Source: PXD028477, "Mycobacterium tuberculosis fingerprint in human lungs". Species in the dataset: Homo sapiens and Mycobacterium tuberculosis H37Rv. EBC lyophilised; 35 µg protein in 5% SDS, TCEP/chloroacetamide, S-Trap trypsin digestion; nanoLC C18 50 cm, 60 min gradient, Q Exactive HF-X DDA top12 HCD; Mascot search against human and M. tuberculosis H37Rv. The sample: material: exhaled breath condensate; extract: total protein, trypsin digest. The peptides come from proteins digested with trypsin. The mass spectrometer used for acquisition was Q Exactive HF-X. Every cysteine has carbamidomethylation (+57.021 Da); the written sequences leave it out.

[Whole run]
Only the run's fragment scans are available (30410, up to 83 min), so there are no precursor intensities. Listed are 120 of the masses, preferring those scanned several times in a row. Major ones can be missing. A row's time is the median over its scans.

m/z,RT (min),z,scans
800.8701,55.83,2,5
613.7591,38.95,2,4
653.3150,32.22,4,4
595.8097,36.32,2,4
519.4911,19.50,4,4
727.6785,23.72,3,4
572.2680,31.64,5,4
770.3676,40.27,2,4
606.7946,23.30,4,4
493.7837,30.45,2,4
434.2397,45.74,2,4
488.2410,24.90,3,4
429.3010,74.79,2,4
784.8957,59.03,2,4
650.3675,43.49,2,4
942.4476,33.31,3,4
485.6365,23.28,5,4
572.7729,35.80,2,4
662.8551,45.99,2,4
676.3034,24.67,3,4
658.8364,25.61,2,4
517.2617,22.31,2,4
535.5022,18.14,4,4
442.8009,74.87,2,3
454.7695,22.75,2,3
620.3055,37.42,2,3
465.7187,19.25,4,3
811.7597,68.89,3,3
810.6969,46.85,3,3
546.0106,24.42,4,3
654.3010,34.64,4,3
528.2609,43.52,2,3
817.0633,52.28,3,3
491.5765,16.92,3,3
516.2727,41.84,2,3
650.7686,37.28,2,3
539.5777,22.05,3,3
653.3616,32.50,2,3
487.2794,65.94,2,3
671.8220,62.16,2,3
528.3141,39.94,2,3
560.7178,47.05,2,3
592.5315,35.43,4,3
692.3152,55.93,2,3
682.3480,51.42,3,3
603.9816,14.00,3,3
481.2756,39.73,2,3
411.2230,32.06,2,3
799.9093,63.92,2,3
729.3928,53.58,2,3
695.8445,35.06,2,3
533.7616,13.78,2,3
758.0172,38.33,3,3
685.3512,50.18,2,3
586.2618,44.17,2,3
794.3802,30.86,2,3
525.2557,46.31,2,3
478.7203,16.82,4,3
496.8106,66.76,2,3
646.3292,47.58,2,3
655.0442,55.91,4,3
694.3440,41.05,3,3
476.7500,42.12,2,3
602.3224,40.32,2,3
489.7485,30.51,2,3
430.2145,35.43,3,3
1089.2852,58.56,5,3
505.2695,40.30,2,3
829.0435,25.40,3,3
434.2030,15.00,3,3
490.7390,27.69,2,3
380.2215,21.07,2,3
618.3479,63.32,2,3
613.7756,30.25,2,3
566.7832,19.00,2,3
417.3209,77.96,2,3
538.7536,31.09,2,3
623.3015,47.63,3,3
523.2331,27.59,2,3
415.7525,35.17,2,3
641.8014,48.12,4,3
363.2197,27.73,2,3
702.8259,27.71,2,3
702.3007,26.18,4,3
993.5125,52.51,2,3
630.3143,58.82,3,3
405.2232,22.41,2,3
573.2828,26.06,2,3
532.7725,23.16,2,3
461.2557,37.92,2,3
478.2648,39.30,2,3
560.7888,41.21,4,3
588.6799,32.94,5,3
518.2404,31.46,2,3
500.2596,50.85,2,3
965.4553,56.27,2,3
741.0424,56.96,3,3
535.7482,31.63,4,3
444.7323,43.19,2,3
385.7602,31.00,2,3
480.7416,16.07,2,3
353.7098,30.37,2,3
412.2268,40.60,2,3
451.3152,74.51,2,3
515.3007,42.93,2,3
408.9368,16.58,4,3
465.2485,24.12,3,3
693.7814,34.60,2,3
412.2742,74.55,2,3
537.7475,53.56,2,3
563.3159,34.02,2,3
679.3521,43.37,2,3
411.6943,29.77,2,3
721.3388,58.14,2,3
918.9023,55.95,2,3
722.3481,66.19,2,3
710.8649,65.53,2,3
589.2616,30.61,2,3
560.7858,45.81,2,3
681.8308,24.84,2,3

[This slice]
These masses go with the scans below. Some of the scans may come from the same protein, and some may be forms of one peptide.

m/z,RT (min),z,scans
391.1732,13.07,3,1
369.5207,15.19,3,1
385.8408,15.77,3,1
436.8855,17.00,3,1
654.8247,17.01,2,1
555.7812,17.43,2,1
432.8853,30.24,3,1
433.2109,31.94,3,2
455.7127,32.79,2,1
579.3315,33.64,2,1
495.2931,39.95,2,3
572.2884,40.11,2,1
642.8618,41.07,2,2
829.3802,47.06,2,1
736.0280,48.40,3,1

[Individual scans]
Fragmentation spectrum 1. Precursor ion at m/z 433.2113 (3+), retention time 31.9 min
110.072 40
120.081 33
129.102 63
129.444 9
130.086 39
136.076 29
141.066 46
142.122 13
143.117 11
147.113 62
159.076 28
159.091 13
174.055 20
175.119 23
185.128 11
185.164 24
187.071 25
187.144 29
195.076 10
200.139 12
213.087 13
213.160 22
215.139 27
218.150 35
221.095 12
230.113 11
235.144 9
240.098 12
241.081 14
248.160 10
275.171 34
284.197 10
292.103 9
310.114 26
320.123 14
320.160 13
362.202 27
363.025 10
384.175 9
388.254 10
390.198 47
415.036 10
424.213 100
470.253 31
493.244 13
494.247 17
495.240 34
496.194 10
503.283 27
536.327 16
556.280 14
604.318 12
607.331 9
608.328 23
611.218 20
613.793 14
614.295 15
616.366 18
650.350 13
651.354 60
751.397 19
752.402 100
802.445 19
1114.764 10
Best match: ADGDHWILN(deam)GAK
P(correct): 99%
Also possible: none close
Peak assignments:
110.072 40 imm. H
120.081 33 ?
129.102 63 y1-H2O
129.444 9 ?
130.086 39 y1-NH3
136.076 29 ?
141.066 46 ?
142.122 13 ?
143.117 11 ?
147.113 62 y1
159.076 28 a2
159.091 13 imm. W
174.055 20 ?
175.119 23 ?
185.128 11 ?
185.164 24 ?
187.071 25 b2
187.144 29 ?
195.076 10 ?
200.139 12 y2-H2O
213.087 13 ?
213.160 22 ?
215.139 27 ?
218.150 35 y2
221.095 12 ?
230.113 11 ?
235.144 9 ?
240.098 12 ?
241.081 14 ?
248.160 10 ?
275.171 34 y3
284.197 10 ?
292.103 9 ?
310.114 26 int GDH
320.123 14 ?
320.160 13 ?
362.202 27 ?
363.025 10 ?
384.175 9 ?
388.254 10 ?
390.198 47 y4
415.036 10 ?
424.213 100 ?
470.253 31 y8++
493.244 13 ?
494.247 17 ?
495.240 34 ?
496.194 10 int GDHW
503.283 27 y5
536.327 16 ?
556.280 14 y10++
604.318 12 ?
607.331 9 ?
608.328 23 ?
611.218 20 ?
613.793 14 y11++
614.295 15 y11++ isotope
616.366 18 y6
650.350 13 ?
651.354 60 ?
751.397 19 ?
752.402 100 ?
802.445 19 y7
1114.764 10 ?

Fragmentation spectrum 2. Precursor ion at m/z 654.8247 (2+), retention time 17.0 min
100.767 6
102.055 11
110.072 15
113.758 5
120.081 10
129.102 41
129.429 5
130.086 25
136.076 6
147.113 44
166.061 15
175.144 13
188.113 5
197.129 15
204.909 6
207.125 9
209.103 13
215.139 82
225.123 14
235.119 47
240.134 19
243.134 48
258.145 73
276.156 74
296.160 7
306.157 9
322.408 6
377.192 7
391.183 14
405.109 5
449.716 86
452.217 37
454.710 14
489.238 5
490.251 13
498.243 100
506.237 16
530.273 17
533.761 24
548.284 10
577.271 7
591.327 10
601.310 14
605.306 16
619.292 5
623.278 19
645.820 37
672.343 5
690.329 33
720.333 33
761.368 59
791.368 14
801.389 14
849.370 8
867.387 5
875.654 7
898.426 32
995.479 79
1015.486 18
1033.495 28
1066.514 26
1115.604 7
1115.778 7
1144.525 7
Best match: EIAPHAAEVDEK
P(correct): 99%
Also possible: none close
Peak assignments:
100.767 6 ?
102.055 11 a1
110.072 15 imm. H
113.758 5 ?
120.081 10 ?
129.102 41 y1-H2O
129.429 5 ?
130.086 25 y1-NH3
136.076 6 ?
147.113 44 y1
166.061 15 ?
175.144 13 ?
188.113 5 ?
197.129 15 ?
204.909 6 ?
207.125 9 int PH-CO
209.103 13 int HA
215.139 82 a2
225.123 14 b2-H2O
235.119 47 int PH
240.134 19 ?
243.134 48 b2
258.145 73 y2-H2O
276.156 74 y2
296.160 7 b3-H2O
306.157 9 int APH
322.408 6 ?
377.192 7 int APHA
391.183 14 y3
405.109 5 ?
449.716 86 y8++
452.217 37 ?
454.710 14 ?
489.238 5 y9-H2O++
490.251 13 y4
498.243 100 y9++
506.237 16 int PHAAE
530.273 17 b5-H2O
533.761 24 y10++
548.284 10 b5
577.271 7 ?
591.327 10 ?
601.310 14 b6-H2O
605.306 16 int PHAAEV
619.292 5 y5
623.278 19 ?
645.820 37 prec-H2O++
672.343 5 b7-H2O
690.329 33 y6
720.333 33 ?
761.368 59 y7
791.368 14 ?
801.389 14 b8-H2O
849.370 8 ?
867.387 5 ?
875.654 7 ?
898.426 32 y8
995.479 79 y9
1015.486 18 b10-H2O
1033.495 28 b10
1066.514 26 y10
1115.604 7 ?
1115.778 7 ?
1144.525 7 b11-H2O

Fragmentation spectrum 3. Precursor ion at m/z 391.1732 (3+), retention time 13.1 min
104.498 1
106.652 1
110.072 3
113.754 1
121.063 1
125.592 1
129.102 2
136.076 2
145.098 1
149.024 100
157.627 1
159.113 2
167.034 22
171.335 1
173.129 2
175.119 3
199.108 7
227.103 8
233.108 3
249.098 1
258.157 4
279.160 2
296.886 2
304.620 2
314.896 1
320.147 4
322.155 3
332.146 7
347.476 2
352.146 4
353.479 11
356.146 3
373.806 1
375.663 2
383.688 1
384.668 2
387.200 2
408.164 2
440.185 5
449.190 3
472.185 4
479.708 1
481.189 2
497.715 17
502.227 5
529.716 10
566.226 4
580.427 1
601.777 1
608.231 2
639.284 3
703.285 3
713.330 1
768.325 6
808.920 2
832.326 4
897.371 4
Best match: LPEEHDEM(ox)R
P(correct): 90%
Also possible: none close
Peak assignments:
104.498 1 ?
106.652 1 ?
110.072 3 imm. H
113.754 1 ?
121.063 1 ?
125.592 1 ?
129.102 2 ?
136.076 2 ?
145.098 1 ?
149.024 100 ?
157.627 1 ?
159.113 2 ?
167.034 22 ?
171.335 1 ?
173.129 2 ?
175.119 3 y1
199.108 7 ?
227.103 8 ?
233.108 3 ?
249.098 1 ?
258.157 4 y2-CH4SO
279.160 2 ?
296.886 2 ?
304.620 2 ?
314.896 1 ?
320.147 4 y5-CH4SO++
322.155 3 y2
332.146 7 ?
347.476 2 ?
352.146 4 y5++
353.479 11 y8+++
356.146 3 ?
373.806 1 ?
375.663 2 ?
383.688 1 ?
384.668 2 ?
387.200 2 y3-CH4SO
408.164 2 ?
440.185 5 ?
449.190 3 y7-CH4SO++
472.185 4 y7-H2O++
479.708 1 ?
481.189 2 y7++
497.715 17 y8-CH4SO++
502.227 5 y4-CH4SO
529.716 10 y8++
566.226 4 y4
580.427 1 ?
601.777 1 ?
608.231 2 ?
639.284 3 y5-CH4SO
703.285 3 y5
713.330 1 ?
768.325 6 y6-CH4SO
808.920 2 ?
832.326 4 y6
897.371 4 y7-CH4SO

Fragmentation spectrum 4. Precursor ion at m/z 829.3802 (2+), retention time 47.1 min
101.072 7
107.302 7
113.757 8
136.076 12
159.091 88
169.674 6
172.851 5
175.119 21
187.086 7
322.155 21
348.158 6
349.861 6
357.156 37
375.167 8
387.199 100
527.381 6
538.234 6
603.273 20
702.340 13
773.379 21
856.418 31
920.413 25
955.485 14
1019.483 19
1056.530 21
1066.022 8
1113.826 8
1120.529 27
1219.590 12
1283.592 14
Best match: STWYTVM(ox)AVTDPDR
P(correct): 99%
Also possible: none close
Peak assignments:
101.072 7 ?
107.302 7 ?
113.757 8 ?
136.076 12 imm. Y
159.091 88 imm. W
169.674 6 ?
172.851 5 ?
175.119 21 y1
187.086 7 ?
322.155 21 ?
348.158 6 int TVM(ox)
349.861 6 ?
357.156 37 b3-H2O
375.167 8 b3
387.199 100 y3
527.381 6 ?
538.234 6 b4
603.273 20 y5
702.340 13 y6
773.379 21 y7
856.418 31 y8-CH4SO
920.413 25 y8
955.485 14 y9-CH4SO
1019.483 19 y9
1056.530 21 y10-CH4SO
1066.022 8 ?
1113.826 8 ?
1120.529 27 y10
1219.590 12 y11-CH4SO
1283.592 14 y11

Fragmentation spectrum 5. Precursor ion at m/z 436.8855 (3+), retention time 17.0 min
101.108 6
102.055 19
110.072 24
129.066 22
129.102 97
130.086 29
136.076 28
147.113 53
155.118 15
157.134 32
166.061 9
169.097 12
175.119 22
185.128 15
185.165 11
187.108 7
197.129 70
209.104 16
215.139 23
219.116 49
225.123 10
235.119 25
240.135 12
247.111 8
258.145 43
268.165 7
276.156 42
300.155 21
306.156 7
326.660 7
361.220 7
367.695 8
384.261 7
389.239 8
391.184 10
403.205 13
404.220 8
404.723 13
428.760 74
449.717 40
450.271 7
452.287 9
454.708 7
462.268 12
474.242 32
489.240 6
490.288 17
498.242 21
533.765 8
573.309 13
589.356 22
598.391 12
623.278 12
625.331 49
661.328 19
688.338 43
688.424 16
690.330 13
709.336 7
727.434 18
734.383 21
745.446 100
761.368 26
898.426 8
Same neutral mass as scan 2, in a different charge state and at about the same time. The peaks in common include that scan's y2, y3, y6, y7, y8, y8++, y9++ and y10++.
Best match: EIAPHAAEVDEK
P(correct): 99%
Also possible: none close
Peak assignments:
101.108 6 imm. K
102.055 19 a1
110.072 24 imm. H
129.066 22 ?
129.102 97 y1-H2O
130.086 29 y1-NH3
136.076 28 ?
147.113 53 y1
155.118 15 ?
157.134 32 ?
166.061 9 ?
169.097 12 ?
175.119 22 ?
185.128 15 ?
185.165 11 ?
187.108 7 ?
197.129 70 ?
209.104 16 ?
215.139 23 a2
219.116 49 ?
225.123 10 b2-H2O
235.119 25 ?
240.135 12 ?
247.111 8 ?
258.145 43 y2-H2O
268.165 7 ?
276.156 42 y2
300.155 21 int AEV
306.156 7 int APH
326.660 7 ?
361.220 7 ?
367.695 8 ?
384.261 7 ?
389.239 8 ?
391.184 10 y3
403.205 13 ?
404.220 8 ?
404.723 13 ?
428.760 74 ?
449.717 40 y8++
450.271 7 ?
452.287 9 ?
454.708 7 ?
462.268 12 ?
474.242 32 ?
489.240 6 y9-H2O++
490.288 17 ?
498.242 21 y9++
533.765 8 y10++
573.309 13 ?
589.356 22 ?
598.391 12 ?
623.278 12 ?
625.331 49 ?
661.328 19 ?
688.338 43 ?
688.424 16 ?
690.330 13 y6
709.336 7 ?
727.434 18 ?
734.383 21 ?
745.446 100 ?
761.368 26 y7
898.426 8 y8
Probably mixed in: KGVVTLEK, charge 2, m/z 437.27; its peaks: 384.261 = b4, 389.239 = y3, 490.288 = y4, 589.356 = y5, 598.391 = b6, 688.424 = y6, 727.434 = b7, 745.446 = y7

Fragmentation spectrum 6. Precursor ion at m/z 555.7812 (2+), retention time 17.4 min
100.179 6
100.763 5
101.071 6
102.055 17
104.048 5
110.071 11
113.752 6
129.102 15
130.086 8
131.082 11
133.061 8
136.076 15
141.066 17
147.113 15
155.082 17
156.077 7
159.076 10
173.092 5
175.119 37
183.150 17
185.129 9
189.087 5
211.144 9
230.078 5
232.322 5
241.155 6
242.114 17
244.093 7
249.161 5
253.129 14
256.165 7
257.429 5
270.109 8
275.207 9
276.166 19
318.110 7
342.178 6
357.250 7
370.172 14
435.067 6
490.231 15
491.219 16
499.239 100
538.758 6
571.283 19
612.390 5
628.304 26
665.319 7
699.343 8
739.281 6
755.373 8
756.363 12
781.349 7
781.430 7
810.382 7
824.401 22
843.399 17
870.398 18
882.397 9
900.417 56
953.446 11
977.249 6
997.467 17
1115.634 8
Best match: LPGSGAGPSPDR
P(correct): 99%
Also possible: none close
Peak assignments:
100.179 6 ?
100.763 5 ?
101.071 6 ?
102.055 17 ?
104.048 5 ?
110.071 11 ?
113.752 6 ?
129.102 15 ?
130.086 8 ?
131.082 11 ?
133.061 8 ?
136.076 15 ?
141.066 17 ?
147.113 15 ?
155.082 17 int PG
156.077 7 ?
159.076 10 ?
173.092 5 ?
175.119 37 y1
183.150 17 a2
185.129 9 ?
189.087 5 ?
211.144 9 b2
230.078 5 ?
232.322 5 ?
241.155 6 ?
242.114 17 int PGS
244.093 7 ?
249.161 5 ?
253.129 14 ?
256.165 7 ?
257.429 5 ?
270.109 8 ?
275.207 9 ?
276.166 19 ?
318.110 7 ?
342.178 6 ?
357.250 7 ?
370.172 14 y3-NH3
435.067 6 ?
490.231 15 y11-H2O++
491.219 16 ?
499.239 100 y11++
538.758 6 ?
571.283 19 y5
612.390 5 ?
628.304 26 y6
665.319 7 ?
699.343 8 y7
739.281 6 ?
755.373 8 ?
756.363 12 y8
781.349 7 ?
781.430 7 ?
810.382 7 ?
824.401 22 ?
843.399 17 y9
870.398 18 ?
882.397 9 ?
900.417 56 y10
953.446 11 ?
977.249 6 ?
997.467 17 y11
1115.634 8 ?

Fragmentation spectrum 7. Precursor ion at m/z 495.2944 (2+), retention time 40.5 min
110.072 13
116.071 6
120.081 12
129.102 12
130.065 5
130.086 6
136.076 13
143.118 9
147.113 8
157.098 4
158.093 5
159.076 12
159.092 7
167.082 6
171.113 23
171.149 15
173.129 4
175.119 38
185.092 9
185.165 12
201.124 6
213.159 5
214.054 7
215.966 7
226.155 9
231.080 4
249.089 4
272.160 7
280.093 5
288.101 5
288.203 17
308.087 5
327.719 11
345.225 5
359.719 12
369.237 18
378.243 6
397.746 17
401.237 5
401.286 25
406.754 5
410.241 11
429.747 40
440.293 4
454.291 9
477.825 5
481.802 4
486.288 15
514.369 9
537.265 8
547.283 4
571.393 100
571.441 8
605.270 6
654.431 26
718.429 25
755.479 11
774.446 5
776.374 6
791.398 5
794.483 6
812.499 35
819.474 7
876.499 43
Best match: LGTM(ox)GLILR
P(correct): 99%
Also possible: none close
Peak assignments:
110.072 13 ?
116.071 6 ?
120.081 12 ?
129.102 12 ?
130.065 5 ?
130.086 6 ?
136.076 13 ?
143.118 9 a2
147.113 8 ?
157.098 4 ?
158.093 5 y1-NH3
159.076 12 int GT
159.092 7 ?
167.082 6 ?
171.113 23 b2
171.149 15 ?
173.129 4 ?
175.119 38 y1
185.092 9 ?
185.165 12 ?
201.124 6 ?
213.159 5 ?
214.054 7 ?
215.966 7 ?
226.155 9 ?
231.080 4 int TM(ox)-H2O
249.089 4 int TM(ox)
272.160 7 b3
280.093 5 ?
288.101 5 ?
288.203 17 y2
308.087 5 ?
327.719 11 y6-CH4SO++
345.225 5 ?
359.719 12 y6++
369.237 18 ?
378.243 6 y7-CH4SO++
397.746 17 ?
401.237 5 y7-H2O++
401.286 25 y3
406.754 5 ?
410.241 11 y7++
429.747 40 y8-H2O++
440.293 4 ?
454.291 9 ?
477.825 5 ?
481.802 4 ?
486.288 15 prec-H2O++
514.369 9 y4
537.265 8 ?
547.283 4 ?
571.393 100 y5
571.441 8 ?
605.270 6 ?
654.431 26 y6-CH4SO
718.429 25 y6
755.479 11 y7-CH4SO
774.446 5 ?
776.374 6 ?
791.398 5 ?
794.483 6 ?
812.499 35 y8-CH4SO
819.474 7 y7
876.499 43 y8

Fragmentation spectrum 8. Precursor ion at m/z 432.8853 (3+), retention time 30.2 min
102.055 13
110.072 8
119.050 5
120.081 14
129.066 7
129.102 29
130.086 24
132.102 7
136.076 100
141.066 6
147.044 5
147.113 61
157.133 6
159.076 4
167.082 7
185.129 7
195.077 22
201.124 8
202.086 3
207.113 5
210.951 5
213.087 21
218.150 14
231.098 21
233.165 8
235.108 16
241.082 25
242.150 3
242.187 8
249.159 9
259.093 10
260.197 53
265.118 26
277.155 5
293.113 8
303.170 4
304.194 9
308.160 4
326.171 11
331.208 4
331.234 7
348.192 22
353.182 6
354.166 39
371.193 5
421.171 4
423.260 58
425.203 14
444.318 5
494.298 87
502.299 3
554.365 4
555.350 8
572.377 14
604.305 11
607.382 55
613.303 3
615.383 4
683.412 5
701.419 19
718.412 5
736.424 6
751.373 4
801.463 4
Relative to scan 1, the neutral mass is about 0.98 Da lighter. The peaks in common include scan 1's y1 and y2. Moved by the same mass, divided by the ion's charge: that scan's y5 to 502.299, y6 to 615.383, y7 to 801.463, y11++ to 613.303.
Best match: ADGDHWILNGAK
P(correct): 90%
Also possible: none close
Peak assignments:
102.055 13 ?
110.072 8 imm. H
119.050 5 ?
120.081 14 ?
129.066 7 ?
129.102 29 y1-H2O
130.086 24 y1-NH3
132.102 7 ?
136.076 100 ?
141.066 6 ?
147.044 5 ?
147.113 61 y1
157.133 6 ?
159.076 4 a2
167.082 7 ?
185.129 7 ?
195.077 22 ?
201.124 8 y2-NH3
202.086 3 ?
207.113 5 ?
210.951 5 ?
213.087 21 ?
218.150 14 y2
231.098 21 ?
233.165 8 ?
235.108 16 ?
241.082 25 ?
242.150 3 ?
242.187 8 ?
249.159 9 ?
259.093 10 ?
260.197 53 ?
265.118 26 ?
277.155 5 ?
293.113 8 ?
303.170 4 ?
304.194 9 ?
308.160 4 ?
326.171 11 ?
331.208 4 ?
331.234 7 ?
348.192 22 ?
353.182 6 ?
354.166 39 ?
371.193 5 ?
421.171 4 ?
423.260 58 ?
425.203 14 ?
444.318 5 ?
494.298 87 ?
502.299 3 y5
554.365 4 ?
555.350 8 ?
572.377 14 ?
604.305 11 ?
607.382 55 ?
613.303 3 y11++
615.383 4 y6
683.412 5 ?
701.419 19 ?
718.412 5 ?
736.424 6 ?
751.373 4 ?
801.463 4 y7

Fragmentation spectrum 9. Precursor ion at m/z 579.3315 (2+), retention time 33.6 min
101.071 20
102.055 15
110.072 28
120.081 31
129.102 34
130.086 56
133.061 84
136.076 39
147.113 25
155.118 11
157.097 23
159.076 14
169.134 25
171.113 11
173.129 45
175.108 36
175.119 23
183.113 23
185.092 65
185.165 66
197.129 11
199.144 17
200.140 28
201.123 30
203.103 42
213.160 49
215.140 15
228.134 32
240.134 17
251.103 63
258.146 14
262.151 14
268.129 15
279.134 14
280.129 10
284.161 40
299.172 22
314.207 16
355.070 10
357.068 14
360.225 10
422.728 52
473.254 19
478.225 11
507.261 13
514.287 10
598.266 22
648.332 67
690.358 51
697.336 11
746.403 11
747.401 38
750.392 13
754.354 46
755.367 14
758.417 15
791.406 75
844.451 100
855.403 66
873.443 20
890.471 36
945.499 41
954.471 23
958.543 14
Best match: IVTPVGISESR
P(correct): 99%
Also possible: none close
Peak assignments:
101.071 20 ?
102.055 15 imm. E
110.072 28 ?
120.081 31 ?
129.102 34 ?
130.086 56 ?
133.061 84 ?
136.076 39 ?
147.113 25 ?
155.118 11 ?
157.097 23 ?
159.076 14 ?
169.134 25 ?
171.113 11 ?
173.129 45 ?
175.108 36 ?
175.119 23 y1
183.113 23 ?
185.092 65 ?
185.165 66 a2
197.129 11 ?
199.144 17 ?
200.140 28 ?
201.123 30 ?
203.103 42 ?
213.160 49 b2
215.140 15 ?
228.134 32 ?
240.134 17 int GIS-H2O
251.103 63 ?
258.146 14 int GIS
262.151 14 y2
268.129 15 ?
279.134 14 ?
280.129 10 ?
284.161 40 ?
299.172 22 ?
314.207 16 b3
355.070 10 ?
357.068 14 ?
360.225 10 ?
422.728 52 y8++
473.254 19 y9++
478.225 11 y4
507.261 13 ?
514.287 10 ?
598.266 22 ?
648.332 67 y6
690.358 51 ?
697.336 11 ?
746.403 11 ?
747.401 38 y7
750.392 13 ?
754.354 46 ?
755.367 14 ?
758.417 15 ?
791.406 75 ?
844.451 100 y8
855.403 66 ?
873.443 20 ?
890.471 36 ?
945.499 41 y9
954.471 23 ?
958.543 14 ?

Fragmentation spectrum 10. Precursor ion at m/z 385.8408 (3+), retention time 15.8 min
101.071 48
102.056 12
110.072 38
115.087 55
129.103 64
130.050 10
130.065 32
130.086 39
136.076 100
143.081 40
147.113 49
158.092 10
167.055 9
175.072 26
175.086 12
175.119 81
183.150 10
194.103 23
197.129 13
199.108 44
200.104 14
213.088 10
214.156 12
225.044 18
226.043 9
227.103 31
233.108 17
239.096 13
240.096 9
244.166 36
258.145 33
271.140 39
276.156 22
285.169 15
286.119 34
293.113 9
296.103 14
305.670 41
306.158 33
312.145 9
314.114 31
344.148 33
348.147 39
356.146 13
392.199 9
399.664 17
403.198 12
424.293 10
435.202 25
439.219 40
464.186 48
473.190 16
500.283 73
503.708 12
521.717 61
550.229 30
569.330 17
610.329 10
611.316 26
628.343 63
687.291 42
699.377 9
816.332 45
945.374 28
Relative to scan 3, the neutral mass is about 16.00 Da lighter. The peaks in common include scan 3's y1. Moved by the same mass, divided by the ion's charge: that scan's y2 to 306.158, y4 to 550.229, y5 to 687.291, y5++ to 344.148, y6 to 816.332.
Best match: LPEEHDEMR
P(correct): 99%
Also possible: none close
Peak assignments:
101.071 48 ?
102.056 12 imm. E
110.072 38 imm. H
115.087 55 ?
129.103 64 ?
130.050 10 ?
130.065 32 ?
130.086 39 ?
136.076 100 ?
143.081 40 ?
147.113 49 ?
158.092 10 y1-NH3
167.055 9 ?
175.072 26 ?
175.086 12 ?
175.119 81 y1
183.150 10 a2
194.103 23 ?
197.129 13 ?
199.108 44 ?
200.104 14 ?
213.088 10 ?
214.156 12 ?
225.044 18 ?
226.043 9 ?
227.103 31 ?
233.108 17 ?
239.096 13 ?
240.096 9 ?
244.166 36 ?
258.145 33 ?
271.140 39 ?
276.156 22 ?
285.169 15 ?
286.119 34 ?
293.113 9 ?
296.103 14 ?
305.670 41 ?
306.158 33 y2
312.145 9 ?
314.114 31 ?
344.148 33 y5++
348.147 39 y8+++
356.146 13 int PEE
392.199 9 ?
399.664 17 y6-H2O++
403.198 12 ?
424.293 10 ?
435.202 25 y3
439.219 40 ?
464.186 48 y7-H2O++
473.190 16 y7++
500.283 73 ?
503.708 12 ?
521.717 61 y8++
550.229 30 y4
569.330 17 ?
610.329 10 ?
611.316 26 ?
628.343 63 ?
687.291 42 y5
699.377 9 ?
816.332 45 y6
945.374 28 y7

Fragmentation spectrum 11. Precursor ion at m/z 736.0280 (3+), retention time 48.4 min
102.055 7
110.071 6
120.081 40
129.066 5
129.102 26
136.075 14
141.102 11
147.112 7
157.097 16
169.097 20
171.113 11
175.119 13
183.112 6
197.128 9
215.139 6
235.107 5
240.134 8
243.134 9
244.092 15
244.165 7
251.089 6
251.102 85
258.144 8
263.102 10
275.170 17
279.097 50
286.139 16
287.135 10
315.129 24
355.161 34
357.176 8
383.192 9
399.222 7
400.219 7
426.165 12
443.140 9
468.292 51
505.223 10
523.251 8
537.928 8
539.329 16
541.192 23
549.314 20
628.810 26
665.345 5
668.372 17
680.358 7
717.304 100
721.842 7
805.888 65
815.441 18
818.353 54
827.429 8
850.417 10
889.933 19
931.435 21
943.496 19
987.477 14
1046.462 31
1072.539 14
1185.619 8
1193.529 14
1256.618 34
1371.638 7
Best match: IGADAPAPAADPTAHWDGAVFR
P(correct): 99%
Also possible: none close
Peak assignments:
102.055 7 ?
110.071 6 imm. H
120.081 40 imm. F
129.066 5 ?
129.102 26 ?
136.075 14 ?
141.102 11 ?
147.112 7 ?
157.097 16 ?
169.097 20 ?
171.113 11 b2
175.119 13 y1
183.112 6 ?
197.128 9 ?
215.139 6 ?
235.107 5 ?
240.134 8 int APA
243.134 9 ?
244.092 15 int GAD
244.165 7 ?
251.089 6 ?
251.102 85 ?
258.144 8 ?
263.102 10 ?
275.170 17 ?
279.097 50 ?
286.139 16 ?
287.135 10 ?
315.129 24 int GADA
355.161 34 int ADAP
357.176 8 b4
383.192 9 ?
399.222 7 ?
400.219 7 ?
426.165 12 ?
443.140 9 ?
468.292 51 ?
505.223 10 ?
523.251 8 int PAPAAD
537.928 8 ?
539.329 16 ?
541.192 23 ?
549.314 20 y5
628.810 26 y11++
665.345 5 ?
668.372 17 ?
680.358 7 ?
717.304 100 ?
721.842 7 y13++
805.888 65 y15++
815.441 18 ?
818.353 54 ?
827.429 8 ?
850.417 10 y7
889.933 19 y17++
931.435 21 ?
943.496 19 ?
987.477 14 y8
1046.462 31 ?
1072.539 14 ?
1185.619 8 ?
1193.529 14 ?
1256.618 34 y11
1371.638 7 y12
Probably mixed in: DYFDLTPDDDQK, charge 2, m/z 736.32; its peaks: 147.112 = y1, 275.170 = y2, 279.097 = b2, 426.165 = b3, 505.223 = y4, 541.192 = b4, 717.304 = y6, 818.353 = y7, 931.435 = y8, 1046.462 = y9, 1193.529 = y10

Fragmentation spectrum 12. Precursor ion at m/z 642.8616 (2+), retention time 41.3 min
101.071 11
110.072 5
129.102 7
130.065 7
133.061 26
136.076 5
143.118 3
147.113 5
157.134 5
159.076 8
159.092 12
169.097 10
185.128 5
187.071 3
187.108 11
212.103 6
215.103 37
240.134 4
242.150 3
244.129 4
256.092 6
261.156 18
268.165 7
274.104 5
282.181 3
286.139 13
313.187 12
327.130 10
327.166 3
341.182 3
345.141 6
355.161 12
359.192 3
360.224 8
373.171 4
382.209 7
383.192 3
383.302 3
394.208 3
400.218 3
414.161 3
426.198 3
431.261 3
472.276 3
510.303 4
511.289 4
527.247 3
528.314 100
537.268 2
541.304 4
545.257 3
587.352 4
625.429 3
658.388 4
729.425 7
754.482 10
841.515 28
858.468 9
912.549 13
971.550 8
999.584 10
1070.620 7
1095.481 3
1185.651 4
Best match: VDASASLIPAVNK
P(correct): 99%
Also possible: none close
Peak assignments:
101.071 11 ?
110.072 5 ?
129.102 7 y1-H2O
130.065 7 ?
133.061 26 ?
136.076 5 ?
143.118 3 ?
147.113 5 y1
157.134 5 ?
159.076 8 int AS
159.092 12 ?
169.097 10 int PA
185.128 5 ?
187.071 3 int DA
187.108 11 a2
212.103 6 ?
215.103 37 b2
240.134 4 ?
242.150 3 ?
244.129 4 y2-NH3
256.092 6 int DAS-H2O
261.156 18 y2
268.165 7 int PAV
274.104 5 int DAS
282.181 3 int IPA
286.139 13 b3
313.187 12 ?
327.130 10 ?
327.166 3 ?
341.182 3 ?
345.141 6 int DASA
355.161 12 b4-H2O
359.192 3 int SASL
360.224 8 y3
373.171 4 b4
382.209 7 int PAVN
383.192 3 ?
383.302 3 ?
394.208 3 ?
400.218 3 ?
414.161 3 ?
426.198 3 b5-H2O
431.261 3 y4
472.276 3 ?
510.303 4 ?
511.289 4 y5-NH3
527.247 3 ?
528.314 100 y5
537.268 2 ?
541.304 4 ?
545.257 3 ?
587.352 4 ?
625.429 3 ?
658.388 4 ?
729.425 7 ?
754.482 10 y7
841.515 28 y8
858.468 9 ?
912.549 13 y9
971.550 8 ?
999.584 10 y10
1070.620 7 y11
1095.481 3 ?
1185.651 4 y12

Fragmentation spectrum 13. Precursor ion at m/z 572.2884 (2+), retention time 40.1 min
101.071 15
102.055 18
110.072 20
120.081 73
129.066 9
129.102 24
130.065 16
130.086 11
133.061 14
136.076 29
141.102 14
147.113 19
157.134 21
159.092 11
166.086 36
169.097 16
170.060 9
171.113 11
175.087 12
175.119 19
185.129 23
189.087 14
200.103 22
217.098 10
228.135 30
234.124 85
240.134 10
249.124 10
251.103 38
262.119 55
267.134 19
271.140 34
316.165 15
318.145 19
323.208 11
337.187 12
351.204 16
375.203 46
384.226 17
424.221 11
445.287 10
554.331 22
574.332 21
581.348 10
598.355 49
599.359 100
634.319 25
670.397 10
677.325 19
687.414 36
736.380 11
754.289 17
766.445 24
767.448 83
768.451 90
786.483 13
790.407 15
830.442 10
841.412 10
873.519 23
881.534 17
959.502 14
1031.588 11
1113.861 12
Best match: KQFGESISTF
P(correct): 85%
Also possible: another sequence or form (15%)
Peak assignments:
101.071 15 imm. Q
102.055 18 imm. E
110.072 20 ?
120.081 73 imm. F
129.066 9 ?
129.102 24 ?
130.065 16 ?
130.086 11 ?
133.061 14 ?
136.076 29 ?
141.102 14 ?
147.113 19 ?
157.134 21 ?
159.092 11 ?
166.086 36 y1
169.097 16 ?
170.060 9 ?
171.113 11 ?
175.087 12 ?
175.119 19 ?
185.129 23 ?
189.087 14 ?
200.103 22 ?
217.098 10 ?
228.135 30 ?
234.124 85 ?
240.134 10 b2-NH3
249.124 10 y2-H2O
251.103 38 ?
262.119 55 ?
267.134 19 y2
271.140 34 ?
316.165 15 ?
318.145 19 ?
323.208 11 ?
337.187 12 ?
351.204 16 ?
375.203 46 ?
384.226 17 ?
424.221 11 ?
445.287 10 ?
554.331 22 ?
574.332 21 ?
581.348 10 ?
598.355 49 ?
599.359 100 ?
634.319 25 ?
670.397 10 ?
677.325 19 b6
687.414 36 ?
736.380 11 ?
754.289 17 ?
766.445 24 ?
767.448 83 ?
768.451 90 ?
786.483 13 ?
790.407 15 b7
830.442 10 ?
841.412 10 ?
873.519 23 ?
881.534 17 ?
959.502 14 ?
1031.588 11 ?
1113.861 12 ?

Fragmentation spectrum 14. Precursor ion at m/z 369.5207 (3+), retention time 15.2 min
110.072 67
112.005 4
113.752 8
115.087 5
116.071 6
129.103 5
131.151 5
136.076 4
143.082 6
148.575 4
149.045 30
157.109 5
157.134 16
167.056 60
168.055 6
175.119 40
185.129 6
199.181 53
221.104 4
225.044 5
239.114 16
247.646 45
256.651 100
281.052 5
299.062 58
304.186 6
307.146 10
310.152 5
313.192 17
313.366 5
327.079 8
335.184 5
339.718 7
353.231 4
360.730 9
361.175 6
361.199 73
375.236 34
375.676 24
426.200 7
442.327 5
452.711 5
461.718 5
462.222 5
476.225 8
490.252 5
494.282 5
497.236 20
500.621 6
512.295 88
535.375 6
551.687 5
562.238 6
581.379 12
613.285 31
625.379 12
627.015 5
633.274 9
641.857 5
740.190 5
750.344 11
Best match: IAATHHDWR
P(correct): 99%
Also possible: none close
Peak assignments:
110.072 67 imm. H
112.005 4 ?
113.752 8 ?
115.087 5 ?
116.071 6 ?
129.103 5 ?
131.151 5 ?
136.076 4 ?
143.082 6 ?
148.575 4 ?
149.045 30 ?
157.109 5 y1-H2O
157.134 16 a2
167.056 60 ?
168.055 6 ?
175.119 40 y1
185.129 6 b2
199.181 53 ?
221.104 4 ?
225.044 5 ?
239.114 16 ?
247.646 45 ?
256.651 100 ?
281.052 5 ?
299.062 58 ?
304.186 6 ?
307.146 10 y4++
310.152 5 int ATH
313.192 17 ?
313.366 5 ?
327.079 8 ?
335.184 5 ?
339.718 7 ?
353.231 4 ?
360.730 9 ?
361.175 6 ?
361.199 73 y2
375.236 34 ?
375.676 24 y5++
426.200 7 y6++
442.327 5 ?
452.711 5 y7-H2O++
461.718 5 y7++
462.222 5 y7++ isotope
476.225 8 y3
490.252 5 ?
494.282 5 ?
497.236 20 y8++
500.621 6 ?
512.295 88 ?
535.375 6 ?
551.687 5 ?
562.238 6 ?
581.379 12 ?
613.285 31 y4
625.379 12 ?
627.015 5 ?
633.274 9 ?
641.857 5 ?
740.190 5 ?
750.344 11 y5

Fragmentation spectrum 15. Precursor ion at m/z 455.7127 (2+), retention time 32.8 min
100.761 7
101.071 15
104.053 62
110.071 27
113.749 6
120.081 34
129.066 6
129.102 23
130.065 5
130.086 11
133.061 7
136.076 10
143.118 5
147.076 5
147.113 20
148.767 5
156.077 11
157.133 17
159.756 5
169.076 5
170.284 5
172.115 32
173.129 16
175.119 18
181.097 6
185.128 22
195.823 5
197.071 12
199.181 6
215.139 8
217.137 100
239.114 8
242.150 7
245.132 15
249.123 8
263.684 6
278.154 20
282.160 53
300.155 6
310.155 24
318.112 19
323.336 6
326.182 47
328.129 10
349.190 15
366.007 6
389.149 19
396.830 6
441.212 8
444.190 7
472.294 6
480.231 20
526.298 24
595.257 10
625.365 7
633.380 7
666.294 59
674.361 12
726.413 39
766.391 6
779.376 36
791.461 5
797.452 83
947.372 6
Best match: MLADMAMK
P(correct): 99%
Also possible: none close
Peak assignments:
100.761 7 ?
101.071 15 ?
104.053 62 imm. M
110.071 27 ?
113.749 6 ?
120.081 34 ?
129.066 6 ?
129.102 23 y1-H2O
130.065 5 ?
130.086 11 y1-NH3
133.061 7 ?
136.076 10 ?
143.118 5 ?
147.076 5 ?
147.113 20 y1
148.767 5 ?
156.077 11 ?
157.133 17 ?
159.756 5 ?
169.076 5 ?
170.284 5 ?
172.115 32 ?
173.129 16 ?
175.119 18 ?
181.097 6 ?
185.128 22 ?
195.823 5 ?
197.071 12 ?
199.181 6 ?
215.139 8 ?
217.137 100 a2
239.114 8 ?
242.150 7 ?
245.132 15 b2
249.123 8 ?
263.684 6 ?
278.154 20 y2
282.160 53 ?
300.155 6 int LAD
310.155 24 ?
318.112 19 int ADM
323.336 6 ?
326.182 47 ?
328.129 10 ?
349.190 15 y3
366.007 6 ?
389.149 19 int ADMA
396.830 6 ?
441.212 8 ?
444.190 7 ?
472.294 6 ?
480.231 20 y4
526.298 24 ?
595.257 10 y5
625.365 7 ?
633.380 7 ?
666.294 59 y6
674.361 12 ?
726.413 39 ?
766.391 6 ?
779.376 36 y7
791.461 5 ?
797.452 83 ?
947.372 6 ?

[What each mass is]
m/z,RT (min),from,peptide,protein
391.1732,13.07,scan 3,LPEEHDEM(ox)R,fadE25
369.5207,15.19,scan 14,IAATHHDWR,Double hotdog hydratase (I6Y340)
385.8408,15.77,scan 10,LPEEHDEMR,fadE25
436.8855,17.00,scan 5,EIAPHAAEVDEK,fadE25
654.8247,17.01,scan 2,EIAPHAAEVDEK,fadE25
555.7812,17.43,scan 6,LPGSGAGPSPDR,agpS
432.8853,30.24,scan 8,ADGDHWILNGAK,fadE25
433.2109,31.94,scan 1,ADGDHWILN(deam)GAK,fadE25
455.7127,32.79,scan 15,MLADMAMK,fadE25
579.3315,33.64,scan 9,IVTPVGISESR,agpS
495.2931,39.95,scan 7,LGTM(ox)GLILR,fadE25
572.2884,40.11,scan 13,KQFGESISTF,fadE25
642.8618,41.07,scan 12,VDASASLIPAVNK,fadE25
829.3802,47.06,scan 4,STWYTVM(ox)AVTDPDR,fadE25
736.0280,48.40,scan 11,IGADAPAPAADPTAHWDGAVFR,Double hotdog hydratase (I6Y340)

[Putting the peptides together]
- Scans 1, 2, 3, 4, 5, 7, 8, 10, 12, 13 and 15: 8 peptides of Probable acyl-CoA dehydrogenase FadE25 (fadE25, P9WQG1). These scans cover residues 15-23, 33-44, 89-110, 152-163, 172-185, 278-287 and 293-300 of its 389 residues.
- Scans 6 and 9: 2 peptides of Possible alkyldihydroxyacetonephosphate synthase AgpS (Alkyl-DHAP synthase) (Alkylglycerone-phosphate synthase) (agpS, O05784). These scans cover residues 224-234 and 236-247 of its 527 residues.
- Scans 11 and 14: 2 peptides of Double hotdog hydratase (Rv0216, I6Y340). These scans cover residues 175-196 and 233-241 of its 337 residues.